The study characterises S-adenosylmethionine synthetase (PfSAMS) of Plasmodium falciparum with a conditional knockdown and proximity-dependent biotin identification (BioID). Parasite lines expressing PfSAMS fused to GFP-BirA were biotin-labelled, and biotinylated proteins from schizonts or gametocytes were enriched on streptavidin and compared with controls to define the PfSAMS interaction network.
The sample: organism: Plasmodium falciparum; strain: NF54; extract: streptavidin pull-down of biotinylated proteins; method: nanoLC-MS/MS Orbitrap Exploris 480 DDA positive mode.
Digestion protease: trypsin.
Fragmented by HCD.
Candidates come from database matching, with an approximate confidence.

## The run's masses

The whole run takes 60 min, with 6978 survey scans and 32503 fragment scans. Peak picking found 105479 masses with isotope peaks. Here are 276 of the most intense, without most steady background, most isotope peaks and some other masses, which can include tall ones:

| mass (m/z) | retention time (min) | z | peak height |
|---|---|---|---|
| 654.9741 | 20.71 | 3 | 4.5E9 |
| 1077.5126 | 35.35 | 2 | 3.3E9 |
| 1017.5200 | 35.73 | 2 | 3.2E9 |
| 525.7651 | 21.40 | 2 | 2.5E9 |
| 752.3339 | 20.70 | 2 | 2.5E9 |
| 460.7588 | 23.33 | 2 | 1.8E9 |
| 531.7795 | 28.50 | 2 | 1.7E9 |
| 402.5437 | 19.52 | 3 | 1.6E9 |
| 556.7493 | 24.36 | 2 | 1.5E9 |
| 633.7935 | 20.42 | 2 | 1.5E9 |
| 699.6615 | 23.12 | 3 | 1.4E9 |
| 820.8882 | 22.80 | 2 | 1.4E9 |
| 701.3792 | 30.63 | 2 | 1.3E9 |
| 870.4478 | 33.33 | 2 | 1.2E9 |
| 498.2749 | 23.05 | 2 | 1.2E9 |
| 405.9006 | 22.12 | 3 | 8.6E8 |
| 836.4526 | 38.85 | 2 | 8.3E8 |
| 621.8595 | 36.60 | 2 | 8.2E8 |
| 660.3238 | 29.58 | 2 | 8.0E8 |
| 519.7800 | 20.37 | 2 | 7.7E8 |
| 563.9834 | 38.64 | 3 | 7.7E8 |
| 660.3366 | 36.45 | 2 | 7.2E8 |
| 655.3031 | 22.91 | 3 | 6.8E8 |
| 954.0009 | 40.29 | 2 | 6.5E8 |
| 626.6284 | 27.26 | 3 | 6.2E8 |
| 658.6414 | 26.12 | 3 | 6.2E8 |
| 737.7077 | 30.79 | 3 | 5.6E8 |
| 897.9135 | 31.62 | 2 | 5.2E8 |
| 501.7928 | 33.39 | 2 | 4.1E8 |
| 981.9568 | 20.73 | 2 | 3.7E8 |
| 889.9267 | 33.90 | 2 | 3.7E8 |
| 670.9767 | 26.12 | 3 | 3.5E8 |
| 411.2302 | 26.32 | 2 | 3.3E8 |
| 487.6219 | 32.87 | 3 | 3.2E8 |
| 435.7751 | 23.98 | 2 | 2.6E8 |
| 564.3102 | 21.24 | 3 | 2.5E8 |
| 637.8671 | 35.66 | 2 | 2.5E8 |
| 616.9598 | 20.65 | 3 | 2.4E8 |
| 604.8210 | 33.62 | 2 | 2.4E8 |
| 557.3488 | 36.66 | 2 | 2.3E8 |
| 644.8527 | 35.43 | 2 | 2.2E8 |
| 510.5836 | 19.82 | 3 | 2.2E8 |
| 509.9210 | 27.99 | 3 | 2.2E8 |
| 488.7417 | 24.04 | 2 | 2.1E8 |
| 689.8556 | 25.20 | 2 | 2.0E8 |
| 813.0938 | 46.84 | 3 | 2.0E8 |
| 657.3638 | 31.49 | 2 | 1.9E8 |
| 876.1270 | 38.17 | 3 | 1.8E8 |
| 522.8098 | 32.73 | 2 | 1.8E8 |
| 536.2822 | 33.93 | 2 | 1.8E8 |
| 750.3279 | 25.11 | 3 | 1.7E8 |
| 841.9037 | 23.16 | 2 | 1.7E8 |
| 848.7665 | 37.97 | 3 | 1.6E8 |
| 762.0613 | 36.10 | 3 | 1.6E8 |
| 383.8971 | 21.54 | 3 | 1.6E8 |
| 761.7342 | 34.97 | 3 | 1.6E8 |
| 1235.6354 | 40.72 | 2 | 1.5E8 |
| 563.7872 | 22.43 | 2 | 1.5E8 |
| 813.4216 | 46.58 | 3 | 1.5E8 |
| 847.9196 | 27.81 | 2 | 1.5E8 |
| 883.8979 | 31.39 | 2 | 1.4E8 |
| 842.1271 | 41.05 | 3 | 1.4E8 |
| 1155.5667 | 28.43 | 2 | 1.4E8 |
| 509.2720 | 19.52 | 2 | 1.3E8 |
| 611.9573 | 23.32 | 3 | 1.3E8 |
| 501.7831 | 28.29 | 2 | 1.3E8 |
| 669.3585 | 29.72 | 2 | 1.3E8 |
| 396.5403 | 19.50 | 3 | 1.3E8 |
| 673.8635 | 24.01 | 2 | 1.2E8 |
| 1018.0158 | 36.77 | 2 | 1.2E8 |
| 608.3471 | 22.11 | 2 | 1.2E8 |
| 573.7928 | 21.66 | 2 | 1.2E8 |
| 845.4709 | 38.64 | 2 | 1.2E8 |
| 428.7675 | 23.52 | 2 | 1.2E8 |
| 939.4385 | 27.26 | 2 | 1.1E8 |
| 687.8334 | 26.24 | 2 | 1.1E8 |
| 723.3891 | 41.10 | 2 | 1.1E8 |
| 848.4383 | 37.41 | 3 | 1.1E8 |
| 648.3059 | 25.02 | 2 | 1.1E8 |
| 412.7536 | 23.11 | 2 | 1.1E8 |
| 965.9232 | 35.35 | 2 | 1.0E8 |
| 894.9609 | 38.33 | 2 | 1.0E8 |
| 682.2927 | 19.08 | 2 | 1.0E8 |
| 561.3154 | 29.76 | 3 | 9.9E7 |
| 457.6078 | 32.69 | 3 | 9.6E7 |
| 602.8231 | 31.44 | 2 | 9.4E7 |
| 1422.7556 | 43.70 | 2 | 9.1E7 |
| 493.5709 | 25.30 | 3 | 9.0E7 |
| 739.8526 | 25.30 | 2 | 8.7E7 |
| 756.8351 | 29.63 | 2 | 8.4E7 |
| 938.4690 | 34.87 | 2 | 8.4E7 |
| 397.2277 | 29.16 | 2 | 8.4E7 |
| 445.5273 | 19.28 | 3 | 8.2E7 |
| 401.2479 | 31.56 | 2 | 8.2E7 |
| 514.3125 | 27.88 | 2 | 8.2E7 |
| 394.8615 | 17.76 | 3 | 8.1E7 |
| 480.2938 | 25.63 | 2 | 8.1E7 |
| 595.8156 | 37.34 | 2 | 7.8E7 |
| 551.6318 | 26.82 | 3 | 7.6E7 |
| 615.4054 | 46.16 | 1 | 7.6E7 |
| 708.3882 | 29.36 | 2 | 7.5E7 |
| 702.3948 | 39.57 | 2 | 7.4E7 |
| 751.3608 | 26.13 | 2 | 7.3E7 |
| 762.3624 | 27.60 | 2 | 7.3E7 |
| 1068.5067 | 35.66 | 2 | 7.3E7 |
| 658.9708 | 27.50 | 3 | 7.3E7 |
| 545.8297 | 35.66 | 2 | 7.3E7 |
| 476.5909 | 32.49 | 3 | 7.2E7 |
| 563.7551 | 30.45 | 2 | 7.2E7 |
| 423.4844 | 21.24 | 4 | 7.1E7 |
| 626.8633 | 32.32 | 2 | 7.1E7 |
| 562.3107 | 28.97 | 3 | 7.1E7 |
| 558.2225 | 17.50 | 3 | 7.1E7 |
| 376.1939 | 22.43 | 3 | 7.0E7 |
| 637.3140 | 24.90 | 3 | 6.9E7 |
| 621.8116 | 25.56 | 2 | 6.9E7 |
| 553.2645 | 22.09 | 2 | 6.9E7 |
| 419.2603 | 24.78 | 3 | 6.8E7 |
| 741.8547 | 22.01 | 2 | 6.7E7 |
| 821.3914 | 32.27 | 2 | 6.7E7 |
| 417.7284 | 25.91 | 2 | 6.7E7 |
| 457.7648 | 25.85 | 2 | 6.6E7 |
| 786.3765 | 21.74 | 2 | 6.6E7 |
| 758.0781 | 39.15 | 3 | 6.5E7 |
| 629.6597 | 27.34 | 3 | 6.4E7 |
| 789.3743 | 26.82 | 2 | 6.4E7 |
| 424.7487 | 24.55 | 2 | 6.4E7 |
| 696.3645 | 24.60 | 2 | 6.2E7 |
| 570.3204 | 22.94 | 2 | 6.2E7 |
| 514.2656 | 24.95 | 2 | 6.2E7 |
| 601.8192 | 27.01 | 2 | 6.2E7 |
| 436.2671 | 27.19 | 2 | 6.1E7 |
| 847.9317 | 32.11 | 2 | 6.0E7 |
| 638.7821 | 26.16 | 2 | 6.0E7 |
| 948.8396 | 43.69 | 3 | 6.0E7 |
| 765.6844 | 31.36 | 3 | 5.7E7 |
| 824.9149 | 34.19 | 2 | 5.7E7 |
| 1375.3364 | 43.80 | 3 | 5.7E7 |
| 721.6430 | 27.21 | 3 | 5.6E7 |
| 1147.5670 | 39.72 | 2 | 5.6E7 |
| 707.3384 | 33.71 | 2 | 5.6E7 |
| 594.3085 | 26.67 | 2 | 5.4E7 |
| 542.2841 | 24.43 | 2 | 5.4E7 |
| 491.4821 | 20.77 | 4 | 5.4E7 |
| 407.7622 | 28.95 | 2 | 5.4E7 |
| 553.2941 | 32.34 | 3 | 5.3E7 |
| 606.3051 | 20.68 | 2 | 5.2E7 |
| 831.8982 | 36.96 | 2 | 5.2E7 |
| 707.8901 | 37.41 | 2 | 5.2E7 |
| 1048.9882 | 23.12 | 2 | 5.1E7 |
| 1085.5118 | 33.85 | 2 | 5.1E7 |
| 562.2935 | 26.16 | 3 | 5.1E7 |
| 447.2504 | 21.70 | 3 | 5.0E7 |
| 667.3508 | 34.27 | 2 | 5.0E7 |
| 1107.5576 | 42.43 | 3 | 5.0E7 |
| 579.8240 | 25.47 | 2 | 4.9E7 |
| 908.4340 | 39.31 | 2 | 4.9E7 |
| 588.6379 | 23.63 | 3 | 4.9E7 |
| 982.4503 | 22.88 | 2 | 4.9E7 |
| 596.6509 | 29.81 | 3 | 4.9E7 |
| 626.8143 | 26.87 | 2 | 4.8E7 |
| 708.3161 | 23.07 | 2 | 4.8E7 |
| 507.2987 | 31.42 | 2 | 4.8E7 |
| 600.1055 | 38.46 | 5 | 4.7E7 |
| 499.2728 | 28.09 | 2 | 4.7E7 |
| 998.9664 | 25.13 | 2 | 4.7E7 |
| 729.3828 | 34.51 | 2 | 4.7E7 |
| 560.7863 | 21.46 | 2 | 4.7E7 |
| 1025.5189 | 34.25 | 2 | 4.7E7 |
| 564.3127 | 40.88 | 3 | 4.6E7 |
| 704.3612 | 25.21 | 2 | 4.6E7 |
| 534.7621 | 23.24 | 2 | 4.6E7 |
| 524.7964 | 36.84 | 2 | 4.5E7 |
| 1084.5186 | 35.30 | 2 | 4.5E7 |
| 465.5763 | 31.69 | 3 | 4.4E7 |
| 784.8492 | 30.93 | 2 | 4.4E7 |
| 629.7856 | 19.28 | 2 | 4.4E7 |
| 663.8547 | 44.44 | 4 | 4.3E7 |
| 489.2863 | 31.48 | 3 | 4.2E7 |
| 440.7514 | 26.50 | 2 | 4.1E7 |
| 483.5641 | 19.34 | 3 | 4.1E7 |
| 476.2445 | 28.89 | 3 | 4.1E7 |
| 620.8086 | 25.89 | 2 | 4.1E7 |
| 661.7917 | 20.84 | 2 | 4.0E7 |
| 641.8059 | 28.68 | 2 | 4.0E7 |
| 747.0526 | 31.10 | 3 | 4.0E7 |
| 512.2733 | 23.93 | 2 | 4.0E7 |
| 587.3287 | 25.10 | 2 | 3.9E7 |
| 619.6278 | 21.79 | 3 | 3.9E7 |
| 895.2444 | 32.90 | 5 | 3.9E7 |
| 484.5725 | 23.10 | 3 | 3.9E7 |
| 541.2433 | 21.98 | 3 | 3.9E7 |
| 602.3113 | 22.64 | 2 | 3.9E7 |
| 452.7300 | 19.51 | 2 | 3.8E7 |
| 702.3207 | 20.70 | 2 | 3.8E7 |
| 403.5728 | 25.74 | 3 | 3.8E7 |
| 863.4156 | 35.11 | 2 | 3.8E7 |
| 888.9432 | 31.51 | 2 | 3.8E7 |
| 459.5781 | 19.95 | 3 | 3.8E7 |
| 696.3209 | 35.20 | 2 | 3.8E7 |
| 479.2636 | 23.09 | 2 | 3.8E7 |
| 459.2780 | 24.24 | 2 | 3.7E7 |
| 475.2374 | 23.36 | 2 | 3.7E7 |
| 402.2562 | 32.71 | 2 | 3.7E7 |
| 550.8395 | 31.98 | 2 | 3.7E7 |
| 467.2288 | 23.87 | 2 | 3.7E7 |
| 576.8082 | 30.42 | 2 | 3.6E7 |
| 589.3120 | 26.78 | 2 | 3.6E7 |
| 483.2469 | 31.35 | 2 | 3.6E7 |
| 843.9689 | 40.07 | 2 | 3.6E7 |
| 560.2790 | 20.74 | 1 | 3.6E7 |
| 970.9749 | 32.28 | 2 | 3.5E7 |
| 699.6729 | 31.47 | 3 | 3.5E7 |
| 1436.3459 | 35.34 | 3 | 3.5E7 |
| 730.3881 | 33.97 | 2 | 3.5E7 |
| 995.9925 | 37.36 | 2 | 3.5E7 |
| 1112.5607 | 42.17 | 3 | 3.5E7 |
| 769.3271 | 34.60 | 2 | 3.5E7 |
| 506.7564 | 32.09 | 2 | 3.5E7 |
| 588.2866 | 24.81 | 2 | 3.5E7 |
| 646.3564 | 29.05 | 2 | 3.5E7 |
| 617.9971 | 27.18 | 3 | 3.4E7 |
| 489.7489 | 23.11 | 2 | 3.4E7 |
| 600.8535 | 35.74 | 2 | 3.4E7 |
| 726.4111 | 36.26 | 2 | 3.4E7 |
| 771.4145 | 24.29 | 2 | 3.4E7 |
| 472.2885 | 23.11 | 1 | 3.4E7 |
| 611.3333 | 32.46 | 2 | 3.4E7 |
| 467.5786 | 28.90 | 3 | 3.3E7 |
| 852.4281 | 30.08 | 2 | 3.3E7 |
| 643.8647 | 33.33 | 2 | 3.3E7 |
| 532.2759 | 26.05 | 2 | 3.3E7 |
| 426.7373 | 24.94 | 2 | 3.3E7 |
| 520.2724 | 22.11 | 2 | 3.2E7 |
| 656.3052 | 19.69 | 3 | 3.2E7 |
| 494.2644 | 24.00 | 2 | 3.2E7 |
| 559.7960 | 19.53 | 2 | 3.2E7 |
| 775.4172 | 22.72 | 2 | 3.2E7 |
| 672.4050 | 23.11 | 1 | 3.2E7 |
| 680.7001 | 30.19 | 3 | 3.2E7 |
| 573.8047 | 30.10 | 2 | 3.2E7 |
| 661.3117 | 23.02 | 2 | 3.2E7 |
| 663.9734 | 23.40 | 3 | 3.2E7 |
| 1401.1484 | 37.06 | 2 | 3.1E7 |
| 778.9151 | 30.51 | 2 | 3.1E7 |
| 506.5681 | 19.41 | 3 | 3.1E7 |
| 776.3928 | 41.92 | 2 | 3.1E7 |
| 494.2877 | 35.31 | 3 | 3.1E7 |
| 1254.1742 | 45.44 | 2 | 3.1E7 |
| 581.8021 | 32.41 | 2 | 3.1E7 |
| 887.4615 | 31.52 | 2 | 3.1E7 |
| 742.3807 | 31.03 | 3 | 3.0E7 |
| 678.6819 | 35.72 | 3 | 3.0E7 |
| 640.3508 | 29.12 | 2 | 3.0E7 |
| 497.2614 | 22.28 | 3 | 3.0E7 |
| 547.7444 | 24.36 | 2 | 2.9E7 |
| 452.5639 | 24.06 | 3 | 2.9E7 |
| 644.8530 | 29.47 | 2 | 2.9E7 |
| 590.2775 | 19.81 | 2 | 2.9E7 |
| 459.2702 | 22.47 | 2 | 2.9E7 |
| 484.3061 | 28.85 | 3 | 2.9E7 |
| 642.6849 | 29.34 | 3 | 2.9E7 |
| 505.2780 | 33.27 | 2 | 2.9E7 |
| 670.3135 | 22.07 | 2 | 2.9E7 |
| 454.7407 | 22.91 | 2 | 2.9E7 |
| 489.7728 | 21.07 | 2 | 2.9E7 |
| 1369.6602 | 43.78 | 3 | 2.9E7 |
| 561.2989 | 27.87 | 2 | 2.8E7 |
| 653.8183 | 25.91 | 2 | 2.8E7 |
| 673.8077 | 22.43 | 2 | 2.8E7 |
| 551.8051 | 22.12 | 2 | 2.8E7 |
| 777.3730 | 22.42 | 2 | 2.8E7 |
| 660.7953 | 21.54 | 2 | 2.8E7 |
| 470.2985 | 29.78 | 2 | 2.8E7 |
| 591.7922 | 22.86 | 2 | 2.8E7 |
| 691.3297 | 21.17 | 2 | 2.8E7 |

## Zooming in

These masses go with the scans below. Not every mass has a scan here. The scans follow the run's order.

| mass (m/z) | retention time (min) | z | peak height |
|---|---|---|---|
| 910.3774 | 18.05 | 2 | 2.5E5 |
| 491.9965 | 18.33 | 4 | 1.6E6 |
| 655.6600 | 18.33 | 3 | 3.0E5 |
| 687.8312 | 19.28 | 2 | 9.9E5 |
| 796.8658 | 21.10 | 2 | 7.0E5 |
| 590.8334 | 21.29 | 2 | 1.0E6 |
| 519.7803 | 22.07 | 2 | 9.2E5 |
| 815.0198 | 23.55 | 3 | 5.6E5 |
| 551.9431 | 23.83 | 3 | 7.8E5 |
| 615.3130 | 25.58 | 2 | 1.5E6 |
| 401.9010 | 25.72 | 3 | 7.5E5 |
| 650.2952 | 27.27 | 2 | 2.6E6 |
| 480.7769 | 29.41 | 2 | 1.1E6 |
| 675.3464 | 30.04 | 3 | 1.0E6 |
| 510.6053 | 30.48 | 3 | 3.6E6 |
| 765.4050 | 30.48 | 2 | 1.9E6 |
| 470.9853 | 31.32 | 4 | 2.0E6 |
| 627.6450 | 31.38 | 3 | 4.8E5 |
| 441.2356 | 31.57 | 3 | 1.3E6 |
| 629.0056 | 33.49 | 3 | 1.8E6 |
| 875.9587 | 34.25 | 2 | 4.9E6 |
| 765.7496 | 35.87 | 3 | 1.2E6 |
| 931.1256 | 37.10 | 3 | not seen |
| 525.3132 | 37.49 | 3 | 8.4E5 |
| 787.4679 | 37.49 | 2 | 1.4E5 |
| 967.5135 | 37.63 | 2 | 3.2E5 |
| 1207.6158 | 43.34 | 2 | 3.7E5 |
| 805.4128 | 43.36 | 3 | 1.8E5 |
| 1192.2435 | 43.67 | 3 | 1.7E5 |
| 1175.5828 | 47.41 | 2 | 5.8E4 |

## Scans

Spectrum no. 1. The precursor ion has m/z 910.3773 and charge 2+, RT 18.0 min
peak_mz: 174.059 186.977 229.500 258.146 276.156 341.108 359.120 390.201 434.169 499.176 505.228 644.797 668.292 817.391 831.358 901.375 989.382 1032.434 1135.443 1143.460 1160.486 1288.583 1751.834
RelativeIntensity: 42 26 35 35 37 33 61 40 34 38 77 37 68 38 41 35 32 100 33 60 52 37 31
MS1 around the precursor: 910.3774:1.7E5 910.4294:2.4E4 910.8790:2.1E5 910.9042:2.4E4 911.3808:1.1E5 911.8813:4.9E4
Suggested sequence: (+42.01)-MENDKQSNYYDNEK (99%)
Peak annotations: {"b1": 174.059, "y2-H2O": 258.146, "y2": 276.156, "internal-END-H2O": 341.108, "internal-END": 359.120, "y3": 390.201, "y4": 505.228, "y10++": 644.797, "y5": 668.292, "y6": 831.358, "precursor-H2O++": 901.375, "y8": 1032.434, "b9-NH3": 1135.443, "y9-NH3": 1143.460, "y9": 1160.486, "y10": 1288.583}

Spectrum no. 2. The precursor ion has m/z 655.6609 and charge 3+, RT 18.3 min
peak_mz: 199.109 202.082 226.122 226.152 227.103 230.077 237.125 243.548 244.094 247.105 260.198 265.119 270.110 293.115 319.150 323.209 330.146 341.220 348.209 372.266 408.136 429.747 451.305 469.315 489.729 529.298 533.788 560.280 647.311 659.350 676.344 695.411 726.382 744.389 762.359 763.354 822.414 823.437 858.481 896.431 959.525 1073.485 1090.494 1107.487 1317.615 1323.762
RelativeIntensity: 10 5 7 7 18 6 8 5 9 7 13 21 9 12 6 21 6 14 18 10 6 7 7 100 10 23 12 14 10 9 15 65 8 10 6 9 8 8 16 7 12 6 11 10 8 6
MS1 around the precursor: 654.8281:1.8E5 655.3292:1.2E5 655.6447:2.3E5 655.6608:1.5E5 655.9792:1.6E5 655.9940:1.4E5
Suggested sequence: YEDKLNNETYPEPPKK (99%)
Peak annotations: {"internal-PE-CO": 199.109, "internal-PE": 227.103, "internal-NE": 244.094, "a2": 265.119, "b2": 293.115, "internal-PPK": 323.209, "y6++": 348.209, "y3": 372.266, "b3": 408.136, "y7++": 429.747, "y4-H2O": 451.305, "y4": 469.315, "y6": 695.411, "b6": 763.354, "y7": 858.481, "y8": 959.525, "b9": 1107.487}

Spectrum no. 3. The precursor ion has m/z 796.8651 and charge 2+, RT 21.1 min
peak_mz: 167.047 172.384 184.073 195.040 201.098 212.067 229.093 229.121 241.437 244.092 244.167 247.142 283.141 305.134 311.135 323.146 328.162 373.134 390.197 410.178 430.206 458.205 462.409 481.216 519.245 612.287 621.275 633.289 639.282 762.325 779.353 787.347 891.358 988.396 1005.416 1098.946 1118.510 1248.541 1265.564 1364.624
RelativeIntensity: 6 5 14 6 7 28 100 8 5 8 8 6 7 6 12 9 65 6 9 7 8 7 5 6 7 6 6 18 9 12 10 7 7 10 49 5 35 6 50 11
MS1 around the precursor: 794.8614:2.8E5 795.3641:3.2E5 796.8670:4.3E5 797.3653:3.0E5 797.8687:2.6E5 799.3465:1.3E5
Suggested sequence: NNVFINEENENEK (99%)
Peak annotations: {"a2": 201.098, "b2-NH3": 212.067, "b2": 229.093, "internal-NE": 244.092, "internal-VF": 247.142, "b3-NH3": 311.135, "b3": 328.162, "internal-NEE": 373.134, "y3": 390.197, "b4-NH3": 458.205, "y4": 519.245, "y5": 633.289, "y6": 762.325, "y7": 891.358, "y8-NH3": 988.396, "y8": 1005.416, "y9": 1118.510, "y10-NH3": 1248.541, "y10": 1265.564, "y11": 1364.624}

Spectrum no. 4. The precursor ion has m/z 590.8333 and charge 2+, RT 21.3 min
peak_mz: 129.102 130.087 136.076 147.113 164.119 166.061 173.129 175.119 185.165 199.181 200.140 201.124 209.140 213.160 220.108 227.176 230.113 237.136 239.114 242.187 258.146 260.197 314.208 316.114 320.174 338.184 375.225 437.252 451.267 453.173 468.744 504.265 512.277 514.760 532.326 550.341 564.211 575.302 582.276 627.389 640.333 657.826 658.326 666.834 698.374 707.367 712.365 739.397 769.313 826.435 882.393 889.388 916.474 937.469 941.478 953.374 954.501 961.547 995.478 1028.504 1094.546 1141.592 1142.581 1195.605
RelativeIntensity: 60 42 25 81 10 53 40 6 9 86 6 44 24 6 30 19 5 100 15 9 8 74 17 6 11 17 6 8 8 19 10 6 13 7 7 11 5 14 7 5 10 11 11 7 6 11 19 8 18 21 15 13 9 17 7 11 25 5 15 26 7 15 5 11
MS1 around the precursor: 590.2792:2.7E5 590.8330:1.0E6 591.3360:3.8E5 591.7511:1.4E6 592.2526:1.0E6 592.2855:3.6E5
Suggested sequence: LIQSVQTYTK (99%)
Peak annotations: {"y1-H2O": 129.102, "y1-NH3": 130.087, "Imm-Y": 136.076, "y1": 147.113, "a2": 199.181, "b2": 227.176, "y8-H2O++": 468.744, "y4": 512.277, "y5": 640.333, "y6": 739.397, "y7": 826.435, "b8-NH3": 916.474, "y8-NH3": 937.469, "y8": 954.501}

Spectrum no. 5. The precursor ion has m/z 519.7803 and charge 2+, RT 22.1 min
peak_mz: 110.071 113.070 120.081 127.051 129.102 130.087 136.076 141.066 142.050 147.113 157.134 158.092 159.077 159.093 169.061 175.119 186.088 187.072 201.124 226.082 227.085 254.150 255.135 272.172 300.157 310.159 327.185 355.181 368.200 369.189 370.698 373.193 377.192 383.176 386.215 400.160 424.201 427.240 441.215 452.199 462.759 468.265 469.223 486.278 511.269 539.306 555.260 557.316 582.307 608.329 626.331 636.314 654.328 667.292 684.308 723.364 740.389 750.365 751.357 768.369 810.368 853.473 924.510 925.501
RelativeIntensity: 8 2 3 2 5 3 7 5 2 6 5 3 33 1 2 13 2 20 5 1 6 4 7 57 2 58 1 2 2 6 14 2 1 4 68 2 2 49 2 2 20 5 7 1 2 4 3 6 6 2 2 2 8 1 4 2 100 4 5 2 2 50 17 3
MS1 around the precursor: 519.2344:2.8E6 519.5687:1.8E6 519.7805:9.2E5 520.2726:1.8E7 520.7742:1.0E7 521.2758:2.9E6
Suggested sequence: no peptide assigned

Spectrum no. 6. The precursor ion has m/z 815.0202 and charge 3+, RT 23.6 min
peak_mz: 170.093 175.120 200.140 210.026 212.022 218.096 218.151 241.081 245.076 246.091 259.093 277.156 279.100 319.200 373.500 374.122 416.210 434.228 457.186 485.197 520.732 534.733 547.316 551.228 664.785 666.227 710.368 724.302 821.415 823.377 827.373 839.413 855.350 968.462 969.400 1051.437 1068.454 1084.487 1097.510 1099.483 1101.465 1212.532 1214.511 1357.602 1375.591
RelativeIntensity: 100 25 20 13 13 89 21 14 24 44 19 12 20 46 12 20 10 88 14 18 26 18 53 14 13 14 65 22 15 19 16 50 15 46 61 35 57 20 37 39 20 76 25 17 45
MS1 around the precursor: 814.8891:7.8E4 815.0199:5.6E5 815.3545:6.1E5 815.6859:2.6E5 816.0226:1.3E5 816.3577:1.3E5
Suggested sequence: NMTQNHENVYDEEEYIDTAK (99%)
Peak annotations: {"y2-H2O": 200.140, "a2": 218.096, "y2": 218.151, "internal-EE-H2O": 241.081, "internal-DE": 245.076, "b2": 246.091, "internal-EE": 259.093, "internal-YI": 277.156, "internal-YD": 279.100, "y3": 319.200, "internal-DEE": 374.122, "y4-H2O": 416.210, "y4": 434.228, "b4-H2O": 457.186, "b8++": 485.197, "b9++": 534.733, "y5": 547.316, "y6": 710.368, "y7-H2O": 821.415, "y7": 839.413, "b7": 855.350, "y8": 968.462, "b8": 969.400, "b9-NH3": 1051.437, "b9": 1068.454, "y9": 1097.510, "y18++": 1099.483, "y10": 1212.532, "b10-NH3": 1214.511, "y11-H2O": 1357.602, "y11": 1375.591}

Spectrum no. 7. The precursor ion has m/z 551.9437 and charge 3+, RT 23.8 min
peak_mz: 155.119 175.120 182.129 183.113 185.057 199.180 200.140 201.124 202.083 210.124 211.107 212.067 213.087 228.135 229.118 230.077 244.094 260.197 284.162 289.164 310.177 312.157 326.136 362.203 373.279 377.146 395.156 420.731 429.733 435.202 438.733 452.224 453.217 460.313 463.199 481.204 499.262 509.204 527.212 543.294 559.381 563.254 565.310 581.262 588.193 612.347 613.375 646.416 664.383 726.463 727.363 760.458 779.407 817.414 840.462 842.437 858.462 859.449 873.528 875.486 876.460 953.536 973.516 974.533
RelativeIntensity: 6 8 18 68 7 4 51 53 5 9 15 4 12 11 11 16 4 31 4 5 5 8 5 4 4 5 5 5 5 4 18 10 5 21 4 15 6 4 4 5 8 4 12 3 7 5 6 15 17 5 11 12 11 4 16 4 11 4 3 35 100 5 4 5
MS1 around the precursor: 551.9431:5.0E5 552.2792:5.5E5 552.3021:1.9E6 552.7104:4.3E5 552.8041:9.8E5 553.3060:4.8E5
Suggested sequence: IDDNNEIIDIHTNK (99%)
Peak annotations: {"a2": 201.124, "b2-H2O": 211.107, "b2": 229.118, "b3-H2O": 326.136, "y3": 362.203, "y7++": 420.731, "y4": 499.262, "y5": 612.347, "y6": 727.363, "y7": 840.462, "y8": 953.536}
Probable co-eluting peptide: EVDNSVSIIK (2+), giving y2 260.197, y3 373.279, y4 460.313, y5 559.381, y6 646.416, y7 760.458, y8 875.486

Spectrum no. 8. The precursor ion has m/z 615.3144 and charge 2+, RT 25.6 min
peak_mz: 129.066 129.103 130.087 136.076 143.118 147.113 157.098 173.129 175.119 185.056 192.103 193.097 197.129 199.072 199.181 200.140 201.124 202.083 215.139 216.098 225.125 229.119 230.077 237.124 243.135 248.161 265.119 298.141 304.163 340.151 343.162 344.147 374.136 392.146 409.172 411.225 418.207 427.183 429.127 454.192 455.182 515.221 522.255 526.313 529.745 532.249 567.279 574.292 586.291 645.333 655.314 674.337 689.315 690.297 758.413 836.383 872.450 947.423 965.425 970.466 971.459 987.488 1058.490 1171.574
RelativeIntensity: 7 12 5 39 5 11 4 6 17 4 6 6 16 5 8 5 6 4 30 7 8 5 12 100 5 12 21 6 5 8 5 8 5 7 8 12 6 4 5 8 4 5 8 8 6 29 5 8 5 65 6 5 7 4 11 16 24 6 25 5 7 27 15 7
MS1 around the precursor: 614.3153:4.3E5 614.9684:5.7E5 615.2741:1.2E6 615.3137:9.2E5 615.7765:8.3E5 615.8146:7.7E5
Suggested sequence: ELDNILNNER (99%)
Peak annotations: {"y1": 175.119, "a2": 215.139, "b2-H2O": 225.125, "b2": 243.135, "y2": 304.163, "b3-H2O": 340.151, "internal-LDN": 343.162, "y3": 418.207, "b4-H2O": 454.192, "b4-NH3": 455.182, "y4-NH3": 515.221, "y4": 532.249, "b5-H2O": 567.279, "y5": 645.333, "y6": 758.413, "y8-NH3": 970.466, "y8": 987.488}
Probable co-eluting peptide: TYEFDYYTK (2+), giving y1 147.113, y2 248.161, b2 265.119, y3 411.225, y4 574.292, y5 689.315, y6 836.383, y7 965.425

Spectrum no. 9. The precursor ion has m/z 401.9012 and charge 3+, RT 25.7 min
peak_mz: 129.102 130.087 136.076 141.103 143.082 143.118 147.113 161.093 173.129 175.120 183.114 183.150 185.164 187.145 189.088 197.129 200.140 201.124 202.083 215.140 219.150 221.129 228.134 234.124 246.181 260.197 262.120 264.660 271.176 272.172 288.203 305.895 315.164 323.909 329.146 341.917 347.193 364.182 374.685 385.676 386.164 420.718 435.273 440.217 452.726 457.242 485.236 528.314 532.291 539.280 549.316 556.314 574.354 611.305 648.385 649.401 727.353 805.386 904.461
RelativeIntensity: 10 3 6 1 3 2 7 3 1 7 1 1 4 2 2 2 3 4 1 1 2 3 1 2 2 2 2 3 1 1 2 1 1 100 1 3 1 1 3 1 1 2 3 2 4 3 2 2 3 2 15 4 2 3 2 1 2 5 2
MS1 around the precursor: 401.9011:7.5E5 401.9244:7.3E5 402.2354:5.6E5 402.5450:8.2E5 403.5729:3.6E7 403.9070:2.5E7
Suggested sequence: VKDNVVNFIR (99%)
Peak annotations: {"y1": 175.120, "y2-NH3": 271.176, "y2": 288.203, "y3": 435.273, "b4-NH3": 440.217, "b4": 457.242, "a5": 528.314, "y4-NH3": 532.291, "b5-NH3": 539.280, "y4": 549.316, "b5": 556.314, "y5": 648.385}

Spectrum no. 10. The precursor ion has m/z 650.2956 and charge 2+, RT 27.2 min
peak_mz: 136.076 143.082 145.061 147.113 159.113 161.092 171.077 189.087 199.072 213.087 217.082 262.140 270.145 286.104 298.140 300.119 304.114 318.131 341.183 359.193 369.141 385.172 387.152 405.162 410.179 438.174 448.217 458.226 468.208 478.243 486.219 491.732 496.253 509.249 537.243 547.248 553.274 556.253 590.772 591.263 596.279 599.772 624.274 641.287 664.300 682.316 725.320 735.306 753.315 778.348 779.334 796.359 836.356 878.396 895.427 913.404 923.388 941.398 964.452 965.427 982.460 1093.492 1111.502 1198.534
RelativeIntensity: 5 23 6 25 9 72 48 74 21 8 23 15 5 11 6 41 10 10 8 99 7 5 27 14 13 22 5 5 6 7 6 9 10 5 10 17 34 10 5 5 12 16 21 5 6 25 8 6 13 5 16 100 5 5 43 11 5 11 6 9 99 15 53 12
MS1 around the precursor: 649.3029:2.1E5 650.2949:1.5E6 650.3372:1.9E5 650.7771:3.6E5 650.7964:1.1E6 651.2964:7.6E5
Suggested sequence: TSESVNEGHPDK (99%)
Peak annotations: {"y1": 147.113, "a2": 161.092, "b2-H2O": 171.077, "b2": 189.087, "internal-SE-H2O": 199.072, "internal-PD": 213.087, "internal-SE": 217.082, "y2": 262.140, "internal-SES-H2O": 286.104, "b3-H2O": 300.119, "internal-SES": 304.114, "b3": 318.131, "y3-H2O": 341.183, "y3": 359.193, "b4-H2O": 387.152, "b4": 405.162, "internal-NEGH": 438.174, "y8++": 448.217, "y4-H2O": 478.243, "b5-H2O": 486.219, "y9++": 491.732, "y4": 496.253, "y10-H2O++": 547.248, "y5": 553.274, "y10++": 556.253, "y11-H2O++": 590.772, "y11-NH3++": 591.263, "y11++": 599.772, "precursor-H2O++": 641.287, "y6-H2O": 664.300, "y6": 682.316, "y7-H2O": 778.348, "y7-NH3": 779.334, "y7": 796.359, "y8-NH3": 878.396, "y8": 895.427, "a9": 913.404, "b9-H2O": 923.388, "b9": 941.398, "y9-H2O": 964.452, "y9-NH3": 965.427, "y9": 982.460, "y10-H2O": 1093.492, "y10": 1111.502, "y11": 1198.534}

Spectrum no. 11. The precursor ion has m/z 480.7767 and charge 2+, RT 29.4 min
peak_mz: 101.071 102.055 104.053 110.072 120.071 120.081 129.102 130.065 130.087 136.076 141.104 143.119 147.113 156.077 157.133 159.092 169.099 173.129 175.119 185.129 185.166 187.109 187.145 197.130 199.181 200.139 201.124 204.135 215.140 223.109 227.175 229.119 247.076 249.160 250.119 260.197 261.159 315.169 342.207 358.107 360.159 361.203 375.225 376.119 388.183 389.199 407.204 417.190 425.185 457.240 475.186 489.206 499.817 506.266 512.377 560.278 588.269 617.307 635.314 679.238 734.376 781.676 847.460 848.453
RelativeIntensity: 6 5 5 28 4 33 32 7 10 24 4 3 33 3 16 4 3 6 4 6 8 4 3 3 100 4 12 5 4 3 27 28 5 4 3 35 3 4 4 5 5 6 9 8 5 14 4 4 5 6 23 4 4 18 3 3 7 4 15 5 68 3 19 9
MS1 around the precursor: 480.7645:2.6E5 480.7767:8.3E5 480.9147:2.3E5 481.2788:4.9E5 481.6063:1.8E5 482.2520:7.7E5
Suggested sequence: IIVEMDIK (99%)
Peak annotations: {"Imm-E": 102.055, "Imm-M": 104.053, "y1-H2O": 129.102, "y1-NH3": 130.087, "y1": 147.113, "a2": 199.181, "internal-VE-CO": 201.124, "b2": 227.175, "internal-VE": 229.119, "internal-MD": 247.076, "y2": 260.197, "internal-EMD-H2O": 358.107, "internal-VEM": 360.159, "y3": 375.225, "internal-EMD": 376.119, "internal-VEMD": 475.186, "internal-EMDI": 489.206, "y4": 506.266, "y5": 635.314, "y6": 734.376, "y7": 847.460}

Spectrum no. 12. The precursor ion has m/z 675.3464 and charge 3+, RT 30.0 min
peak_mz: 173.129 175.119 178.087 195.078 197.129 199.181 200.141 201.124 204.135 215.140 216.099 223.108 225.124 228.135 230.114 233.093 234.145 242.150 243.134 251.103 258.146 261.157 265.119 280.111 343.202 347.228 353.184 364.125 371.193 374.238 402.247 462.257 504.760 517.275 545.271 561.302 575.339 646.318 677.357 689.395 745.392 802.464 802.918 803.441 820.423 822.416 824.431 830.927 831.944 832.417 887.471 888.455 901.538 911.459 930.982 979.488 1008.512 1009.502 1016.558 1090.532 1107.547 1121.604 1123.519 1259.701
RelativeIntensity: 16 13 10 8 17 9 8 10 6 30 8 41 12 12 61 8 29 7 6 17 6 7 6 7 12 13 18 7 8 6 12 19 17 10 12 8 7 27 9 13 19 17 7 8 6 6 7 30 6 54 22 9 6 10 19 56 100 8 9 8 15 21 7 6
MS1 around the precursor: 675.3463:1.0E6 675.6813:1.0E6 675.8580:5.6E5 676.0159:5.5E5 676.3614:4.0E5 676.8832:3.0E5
Suggested sequence: YSLGSQEDKDVLNIDISK (99%)
Peak annotations: {"a2": 223.108, "b2-H2O": 233.093, "y2": 234.145, "b2": 251.103, "internal-SLG": 258.146, "y3": 347.228, "y4": 462.257, "y5": 575.339, "y6": 689.395, "y7": 802.464, "y15-NH3++": 822.416, "y15++": 830.927, "y16++": 887.471, "y8": 901.538, "y17++": 930.982, "y9": 1016.558, "y11": 1259.701}
Probable co-eluting peptide: TQLPSFTSLSNR (2+), giving y1 175.119, b2 230.114, y6 677.357, y7 824.431, y8 911.459, y9 1008.512, y10 1121.604

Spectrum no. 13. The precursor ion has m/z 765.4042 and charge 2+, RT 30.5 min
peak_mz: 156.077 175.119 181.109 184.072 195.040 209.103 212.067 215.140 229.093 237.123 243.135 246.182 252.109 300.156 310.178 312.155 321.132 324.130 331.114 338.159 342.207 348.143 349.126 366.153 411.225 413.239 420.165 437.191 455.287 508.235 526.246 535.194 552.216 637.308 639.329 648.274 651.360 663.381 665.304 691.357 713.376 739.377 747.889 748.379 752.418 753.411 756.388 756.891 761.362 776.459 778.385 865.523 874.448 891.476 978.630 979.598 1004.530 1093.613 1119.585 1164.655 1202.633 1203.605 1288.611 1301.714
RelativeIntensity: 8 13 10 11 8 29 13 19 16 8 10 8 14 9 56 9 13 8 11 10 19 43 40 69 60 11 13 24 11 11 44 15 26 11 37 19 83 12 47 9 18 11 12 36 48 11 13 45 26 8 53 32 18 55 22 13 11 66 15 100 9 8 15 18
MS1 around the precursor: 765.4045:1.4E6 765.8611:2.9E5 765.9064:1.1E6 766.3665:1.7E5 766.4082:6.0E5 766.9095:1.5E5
Suggested sequence: NNHADLILLDTYK (99%)
Peak annotations: {"internal-HA-CO": 181.109, "internal-HA": 209.103, "b2-NH3": 212.067, "b2": 229.093, "internal-NH": 252.109, "internal-ADL": 300.156, "y2": 310.178, "internal-HAD": 324.130, "a3": 338.159, "b3-H2O": 348.143, "b3-NH3": 349.126, "b3": 366.153, "y3": 411.225, "internal-ADLI": 413.239, "b4-NH3": 420.165, "b4": 437.191, "internal-DLIL": 455.287, "y4-H2O": 508.235, "y4": 526.246, "b5-NH3": 535.194, "b5": 552.216, "a6": 637.308, "y5": 639.329, "b6-NH3": 648.274, "y11++": 651.360, "b6": 665.304, "y6": 752.418, "precursor-H2O++": 756.388, "precursor-NH3++": 756.891, "b7-NH3": 761.362, "b7": 778.385, "b8-NH3": 874.448, "b8": 891.476, "y9": 1093.613, "b10": 1119.585, "y10": 1164.655, "b11-H2O": 1202.633, "b11-NH3": 1203.605, "y11": 1301.714}

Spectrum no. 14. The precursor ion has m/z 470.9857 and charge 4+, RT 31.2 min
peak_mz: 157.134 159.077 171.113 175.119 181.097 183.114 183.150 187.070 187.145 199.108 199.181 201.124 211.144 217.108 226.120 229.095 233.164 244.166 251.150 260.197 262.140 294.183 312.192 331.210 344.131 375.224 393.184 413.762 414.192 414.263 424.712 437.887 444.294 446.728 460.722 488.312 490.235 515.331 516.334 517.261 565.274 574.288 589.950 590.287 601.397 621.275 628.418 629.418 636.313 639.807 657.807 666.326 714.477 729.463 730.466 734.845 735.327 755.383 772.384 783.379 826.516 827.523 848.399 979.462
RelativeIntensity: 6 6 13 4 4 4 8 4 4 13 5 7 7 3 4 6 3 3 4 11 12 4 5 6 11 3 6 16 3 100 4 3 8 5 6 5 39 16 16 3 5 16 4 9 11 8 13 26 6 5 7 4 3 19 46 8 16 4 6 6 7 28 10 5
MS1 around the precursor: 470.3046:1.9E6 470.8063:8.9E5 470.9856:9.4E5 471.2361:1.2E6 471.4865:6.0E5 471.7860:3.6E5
Suggested sequence: IDAIHQAFHLNMPMDK (99%)
Peak annotations: {"a2": 201.124, "y2": 262.140, "y3": 393.184, "y7++": 424.712, "y4": 490.235, "b9++": 517.261, "y15+++": 589.950, "y15+++ isotope": 590.287, "y5": 621.275, "y11-NH3++": 657.807, "y11++": 666.326, "y12++": 734.845, "y6": 735.327, "y7": 848.399}
Probable co-eluting peptide: IPTLAIGVR (2+), giving y1 175.119, b2 211.144, b3 312.192, y3 331.210, y4 444.294, y5 515.331, y6 628.418, y7 729.463, y8 826.516

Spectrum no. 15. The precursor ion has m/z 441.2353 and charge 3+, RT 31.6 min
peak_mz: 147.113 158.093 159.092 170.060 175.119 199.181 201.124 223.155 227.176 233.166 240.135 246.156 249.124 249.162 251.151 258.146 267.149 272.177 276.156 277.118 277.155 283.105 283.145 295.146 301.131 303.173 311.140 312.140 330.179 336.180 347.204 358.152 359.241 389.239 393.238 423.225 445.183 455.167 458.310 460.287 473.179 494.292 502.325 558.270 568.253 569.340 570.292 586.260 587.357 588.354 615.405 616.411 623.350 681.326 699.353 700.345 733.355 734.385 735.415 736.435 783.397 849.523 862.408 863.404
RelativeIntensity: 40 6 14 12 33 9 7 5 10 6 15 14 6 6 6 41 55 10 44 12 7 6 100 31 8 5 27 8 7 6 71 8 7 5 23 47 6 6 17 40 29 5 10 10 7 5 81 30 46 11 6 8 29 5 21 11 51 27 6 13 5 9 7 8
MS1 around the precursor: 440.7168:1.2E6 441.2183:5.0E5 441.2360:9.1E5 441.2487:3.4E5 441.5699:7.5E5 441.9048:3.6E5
Suggested sequence: N(+0.98)GYHILYLTAR (98%)
Peak annotations: {"y1-NH3": 158.093, "y1": 175.119, "y2": 246.156, "y5-H2O++": 303.173, "y3-NH3": 330.179, "y3": 347.204, "internal-GYH": 358.152, "a4": 445.183, "b4-H2O": 455.167, "y4": 460.287, "b4": 473.179, "a5": 558.270, "b5-H2O": 568.253, "b5": 586.260, "y5": 623.350, "b6": 699.353, "y6": 736.435, "y7": 849.523, "b7": 862.408}

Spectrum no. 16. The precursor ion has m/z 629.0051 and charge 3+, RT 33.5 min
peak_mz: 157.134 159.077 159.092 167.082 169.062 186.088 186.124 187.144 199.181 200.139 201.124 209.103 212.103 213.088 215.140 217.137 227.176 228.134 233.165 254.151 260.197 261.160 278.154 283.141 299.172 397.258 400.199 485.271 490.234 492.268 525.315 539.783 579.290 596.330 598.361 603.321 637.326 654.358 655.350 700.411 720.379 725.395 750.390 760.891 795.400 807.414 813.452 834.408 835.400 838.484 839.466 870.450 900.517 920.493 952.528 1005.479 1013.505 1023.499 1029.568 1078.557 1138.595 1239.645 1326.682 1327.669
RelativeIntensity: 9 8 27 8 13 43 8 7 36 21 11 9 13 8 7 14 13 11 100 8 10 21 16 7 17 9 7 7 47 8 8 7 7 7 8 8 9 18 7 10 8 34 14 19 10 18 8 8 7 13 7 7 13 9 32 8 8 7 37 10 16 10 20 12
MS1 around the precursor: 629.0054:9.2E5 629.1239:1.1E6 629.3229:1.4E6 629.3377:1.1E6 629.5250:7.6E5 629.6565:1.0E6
Suggested sequence: FIGQISTWNLAEQHLK (99%)
Peak annotations: {"Imm-W": 159.092, "a2": 233.165, "y2": 260.197, "b2": 261.160, "internal-IGQ": 299.172, "y3": 397.258, "y4": 525.315, "y5-NH3": 637.326, "y5": 654.358, "y12++": 720.379, "y6": 725.395, "y7": 838.484, "y8": 952.528, "y9": 1138.595, "y10": 1239.645, "y11": 1326.682}
Probable co-eluting peptide: KVADALTNAVAHVDDM(+15.99)PNALSALSDLHAHK (5+), giving b5 485.271, y4 492.268, y7 807.414, b8 813.452, y8 920.493

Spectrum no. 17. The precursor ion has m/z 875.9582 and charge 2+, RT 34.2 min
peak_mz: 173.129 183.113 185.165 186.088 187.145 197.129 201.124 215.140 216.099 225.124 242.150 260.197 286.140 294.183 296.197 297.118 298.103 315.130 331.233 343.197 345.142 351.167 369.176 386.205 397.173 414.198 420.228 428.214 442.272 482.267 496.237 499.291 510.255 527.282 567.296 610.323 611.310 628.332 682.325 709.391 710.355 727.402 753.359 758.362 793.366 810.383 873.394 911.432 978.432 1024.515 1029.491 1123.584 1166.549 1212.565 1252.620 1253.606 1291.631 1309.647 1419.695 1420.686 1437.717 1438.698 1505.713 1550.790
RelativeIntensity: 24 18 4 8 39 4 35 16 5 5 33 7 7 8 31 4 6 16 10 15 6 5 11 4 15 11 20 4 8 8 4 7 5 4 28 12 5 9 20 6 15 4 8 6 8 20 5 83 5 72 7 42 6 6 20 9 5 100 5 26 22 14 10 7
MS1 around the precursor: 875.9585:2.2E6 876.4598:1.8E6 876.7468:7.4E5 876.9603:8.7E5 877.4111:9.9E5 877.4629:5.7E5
Suggested sequence: VTIQGEVITQDFC(+57.02)LK (99%)
Peak annotations: {"a2": 173.129, "b2-H2O": 183.113, "internal-QG": 186.088, "internal-TI-CO": 187.145, "internal-TI-H2O": 197.129, "b2": 201.124, "internal-TI": 215.140, "internal-IQ": 242.150, "y2": 260.197, "internal-GEV": 286.140, "b3-H2O": 296.197, "internal-QGE-H2O": 297.118, "internal-QGE": 315.130, "internal-TIQ": 343.197, "internal-TQD": 345.142, "internal-QGEV": 414.198, "y3": 420.228, "internal-IQGE": 428.214, "b4": 442.272, "b5-NH3": 482.267, "b5": 499.291, "y4": 567.296, "b6-H2O": 610.323, "b6-NH3": 611.310, "b6": 628.332, "y5": 682.325, "b7-H2O": 709.391, "y12-H2O++": 710.355, "b7": 727.402, "y6": 810.383, "y7": 911.432, "y8": 1024.515, "y9": 1123.584, "y10": 1252.620, "y11-H2O": 1291.631, "y11": 1309.647, "y12-H2O": 1419.695, "y12-NH3": 1420.686, "y12": 1437.717, "y13": 1550.790}

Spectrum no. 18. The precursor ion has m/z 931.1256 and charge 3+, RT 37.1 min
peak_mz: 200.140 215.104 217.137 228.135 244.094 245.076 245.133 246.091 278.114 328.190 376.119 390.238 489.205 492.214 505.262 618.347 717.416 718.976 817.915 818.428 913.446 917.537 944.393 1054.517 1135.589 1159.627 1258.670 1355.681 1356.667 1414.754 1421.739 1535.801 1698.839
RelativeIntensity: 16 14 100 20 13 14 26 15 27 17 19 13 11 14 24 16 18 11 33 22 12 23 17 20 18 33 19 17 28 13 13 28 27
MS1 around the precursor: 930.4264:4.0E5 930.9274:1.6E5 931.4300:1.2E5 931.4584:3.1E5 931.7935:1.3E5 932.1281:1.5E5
Suggested sequence: IMEDINYDVYNYVNQSIVIDKDK (99%)
Peak annotations: {"internal-IN-CO": 200.140, "internal-DV": 215.104, "a2": 217.137, "internal-IN": 228.135, "internal-ED": 245.076, "b2": 245.133, "internal-NY": 278.114, "internal-VID": 328.190, "internal-MED": 376.119, "y3": 390.238, "b4": 489.205, "internal-NYDV": 492.214, "y4": 505.262, "y5": 618.347, "y6": 717.416, "y8": 917.537, "y10": 1159.627, "y12": 1421.739, "y13": 1535.801, "y14": 1698.839}

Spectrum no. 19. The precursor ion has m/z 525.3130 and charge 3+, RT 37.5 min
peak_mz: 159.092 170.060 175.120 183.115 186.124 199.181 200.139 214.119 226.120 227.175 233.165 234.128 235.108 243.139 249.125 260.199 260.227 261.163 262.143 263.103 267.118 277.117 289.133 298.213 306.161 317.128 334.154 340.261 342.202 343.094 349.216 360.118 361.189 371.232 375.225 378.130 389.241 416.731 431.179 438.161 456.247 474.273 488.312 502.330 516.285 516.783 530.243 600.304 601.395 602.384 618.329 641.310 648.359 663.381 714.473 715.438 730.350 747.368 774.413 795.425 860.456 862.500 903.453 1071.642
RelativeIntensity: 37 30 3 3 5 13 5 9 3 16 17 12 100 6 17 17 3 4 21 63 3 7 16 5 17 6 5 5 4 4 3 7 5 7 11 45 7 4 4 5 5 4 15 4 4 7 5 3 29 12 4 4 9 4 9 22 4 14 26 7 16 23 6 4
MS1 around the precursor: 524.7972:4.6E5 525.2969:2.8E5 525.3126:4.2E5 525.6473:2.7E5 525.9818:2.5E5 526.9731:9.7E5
Suggested sequence: FLNKDELILLIDK (99%)
Peak annotations: {"a2": 233.165, "b2": 261.163, "y2": 262.143, "y3": 375.225, "y4": 488.312, "b5-H2O": 600.304, "y5": 601.395, "b5": 618.329, "y6": 714.473, "b6-NH3": 730.350, "b6": 747.368, "b7": 860.456, "y9": 1071.642}

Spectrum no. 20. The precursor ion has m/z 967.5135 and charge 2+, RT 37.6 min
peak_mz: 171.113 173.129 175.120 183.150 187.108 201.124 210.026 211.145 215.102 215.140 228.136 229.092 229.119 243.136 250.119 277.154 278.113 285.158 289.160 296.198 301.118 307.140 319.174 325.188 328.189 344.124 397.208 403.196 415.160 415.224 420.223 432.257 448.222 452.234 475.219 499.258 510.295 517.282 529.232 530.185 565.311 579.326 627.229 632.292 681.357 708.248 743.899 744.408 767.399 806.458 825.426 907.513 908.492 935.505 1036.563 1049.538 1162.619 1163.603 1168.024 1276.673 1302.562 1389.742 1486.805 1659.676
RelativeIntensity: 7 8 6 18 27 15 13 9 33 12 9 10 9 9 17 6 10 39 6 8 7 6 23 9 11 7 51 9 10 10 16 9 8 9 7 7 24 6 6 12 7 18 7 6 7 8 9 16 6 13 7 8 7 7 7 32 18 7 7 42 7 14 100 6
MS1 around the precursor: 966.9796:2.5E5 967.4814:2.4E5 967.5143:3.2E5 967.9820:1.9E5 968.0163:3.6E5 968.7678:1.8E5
Suggested sequence: IGNYPINLNENIFIGSR (99%)
Peak annotations: {"b2": 171.113, "y1": 175.120, "internal-PI-CO": 183.150, "internal-PI": 211.145, "internal-IN": 228.136, "internal-NY-CO": 250.119, "internal-NY": 278.113, "b3": 285.158, "y3": 319.174, "internal-PIN": 325.188, "y4-NH3": 415.224, "a4": 420.223, "y4": 432.257, "b4": 448.222, "y5": 579.326, "internal-PINLNE": 681.357, "y13++": 743.899, "y7": 806.458, "y14++": 825.426, "y8": 935.505, "y9": 1049.538, "y10": 1162.619, "y11": 1276.673, "y12": 1389.742, "y13": 1486.805}

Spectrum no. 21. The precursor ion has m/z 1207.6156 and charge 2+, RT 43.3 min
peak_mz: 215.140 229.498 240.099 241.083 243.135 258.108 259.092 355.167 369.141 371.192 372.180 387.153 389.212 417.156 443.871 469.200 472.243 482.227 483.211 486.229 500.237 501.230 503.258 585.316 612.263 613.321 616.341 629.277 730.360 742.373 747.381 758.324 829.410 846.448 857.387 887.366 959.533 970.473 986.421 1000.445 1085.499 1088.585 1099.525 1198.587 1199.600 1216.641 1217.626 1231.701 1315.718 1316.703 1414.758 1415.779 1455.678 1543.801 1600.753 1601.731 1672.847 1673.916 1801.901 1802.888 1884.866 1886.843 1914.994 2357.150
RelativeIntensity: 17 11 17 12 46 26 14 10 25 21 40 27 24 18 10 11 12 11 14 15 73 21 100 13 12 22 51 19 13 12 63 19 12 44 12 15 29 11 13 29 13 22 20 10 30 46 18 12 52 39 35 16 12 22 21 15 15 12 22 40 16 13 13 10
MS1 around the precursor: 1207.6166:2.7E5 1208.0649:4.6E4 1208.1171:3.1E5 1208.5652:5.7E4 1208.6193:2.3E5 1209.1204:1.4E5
Suggested sequence: IEEQIEEEVVQEIVMINNQK (99%)
Peak annotations: {"a2": 215.140, "internal-EQ-H2O": 240.099, "internal-EE-H2O": 241.083, "b2": 243.135, "internal-EQ": 258.108, "internal-EE": 259.092, "internal-EEQ-H2O": 369.141, "internal-EQI": 371.192, "b3": 372.180, "internal-EEQ": 387.153, "y3": 389.212, "a4": 472.243, "b4-H2O": 482.227, "b4-NH3": 483.211, "y4-NH3": 486.229, "b4": 500.237, "y4": 503.258, "b5": 613.321, "y5": 616.341, "y6-NH3": 730.360, "b6": 742.373, "y6": 747.381, "y7-NH3": 829.410, "y7": 846.448, "y8": 959.533, "b8": 1000.445, "y9": 1088.585, "b9": 1099.525, "b10": 1198.587, "y10-NH3": 1199.600, "y10": 1216.641, "y11": 1315.718, "y12": 1414.758, "b12": 1455.678, "y13": 1543.801, "y14": 1672.847, "y15": 1801.901, "y16": 1914.994}

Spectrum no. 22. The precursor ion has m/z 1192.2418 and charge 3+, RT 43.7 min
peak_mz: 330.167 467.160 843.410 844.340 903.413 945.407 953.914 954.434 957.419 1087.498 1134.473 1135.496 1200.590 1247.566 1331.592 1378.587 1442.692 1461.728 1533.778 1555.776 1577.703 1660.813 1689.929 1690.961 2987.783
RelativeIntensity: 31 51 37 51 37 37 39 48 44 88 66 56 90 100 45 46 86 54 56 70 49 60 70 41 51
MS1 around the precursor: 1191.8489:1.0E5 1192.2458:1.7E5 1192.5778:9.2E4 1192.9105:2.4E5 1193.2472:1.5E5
Suggested sequence: FNTLNHDYEITLDENSLIEILDEENENIPK (90%)
Peak annotations: {"y7": 843.410, "b16-NH3++": 945.407, "b16++": 953.914, "y8-H2O": 954.434, "y9": 1087.498, "b9": 1134.473, "y10": 1200.590, "b10": 1247.566, "b11-NH3": 1331.592, "y12": 1442.692, "b12": 1461.728, "y13": 1555.776}

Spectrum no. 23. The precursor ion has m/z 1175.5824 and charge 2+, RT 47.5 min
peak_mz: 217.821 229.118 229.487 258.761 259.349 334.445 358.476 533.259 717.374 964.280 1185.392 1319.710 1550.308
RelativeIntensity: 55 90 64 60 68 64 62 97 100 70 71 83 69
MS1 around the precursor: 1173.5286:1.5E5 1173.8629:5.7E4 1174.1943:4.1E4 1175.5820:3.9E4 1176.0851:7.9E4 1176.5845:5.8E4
Suggested sequence: VELTEEEAMNFLNIALGEAEK (60%); none of these (40%)
Peak annotations: {"b2": 229.118, "y5": 533.259, "y7": 717.374}

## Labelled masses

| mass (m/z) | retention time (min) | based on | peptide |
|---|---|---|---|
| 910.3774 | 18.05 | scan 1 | (+42.01)-MENDKQSNYYDNEK |
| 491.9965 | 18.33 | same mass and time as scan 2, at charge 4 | YEDKLNNETYPEPPKK |
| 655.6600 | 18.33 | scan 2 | YEDKLNNETYPEPPKK |
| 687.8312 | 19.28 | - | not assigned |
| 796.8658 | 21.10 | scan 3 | NNVFINEENENEK |
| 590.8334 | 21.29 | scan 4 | LIQSVQTYTK |
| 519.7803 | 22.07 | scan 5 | not assigned |
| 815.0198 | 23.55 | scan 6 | NMTQNHENVYDEEEYIDTAK |
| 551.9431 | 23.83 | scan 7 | IDDNNEIIDIHTNK |
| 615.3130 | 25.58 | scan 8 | ELDNILNNER |
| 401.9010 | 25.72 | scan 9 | VKDNVVNFIR |
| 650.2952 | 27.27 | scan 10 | TSESVNEGHPDK |
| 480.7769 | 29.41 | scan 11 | IIVEMDIK |
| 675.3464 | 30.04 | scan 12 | YSLGSQEDKDVLNIDISK |
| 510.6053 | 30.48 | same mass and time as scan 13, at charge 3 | NNHADLILLDTYK |
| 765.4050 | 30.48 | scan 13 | NNHADLILLDTYK |
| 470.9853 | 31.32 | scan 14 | IDAIHQAFHLNMPMDK |
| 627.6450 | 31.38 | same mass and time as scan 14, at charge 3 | IDAIHQAFHLNMPMDK |
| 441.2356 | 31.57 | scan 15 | N(+0.98)GYHILYLTAR |
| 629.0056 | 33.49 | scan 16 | FIGQISTWNLAEQHLK |
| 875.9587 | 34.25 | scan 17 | VTIQGEVITQDFC(+57.02)LK |
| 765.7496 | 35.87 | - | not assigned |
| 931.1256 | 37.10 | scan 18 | IMEDINYDVYNYVNQSIVIDKDK |
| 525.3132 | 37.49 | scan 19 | FLNKDELILLIDK |
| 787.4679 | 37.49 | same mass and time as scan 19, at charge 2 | FLNKDELILLIDK |
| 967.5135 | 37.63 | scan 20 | IGNYPINLNENIFIGSR |
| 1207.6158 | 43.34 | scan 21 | IEEQIEEEVVQEIVMINNQK |
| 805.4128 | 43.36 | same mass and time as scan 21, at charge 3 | IEEQIEEEVVQEIVMINNQK |
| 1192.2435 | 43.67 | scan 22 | FNTLNHDYEITLDENSLIEILDEENENIPK |
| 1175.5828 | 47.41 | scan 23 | VELTEEEAMNFLNIALGEAEK (uncertain) |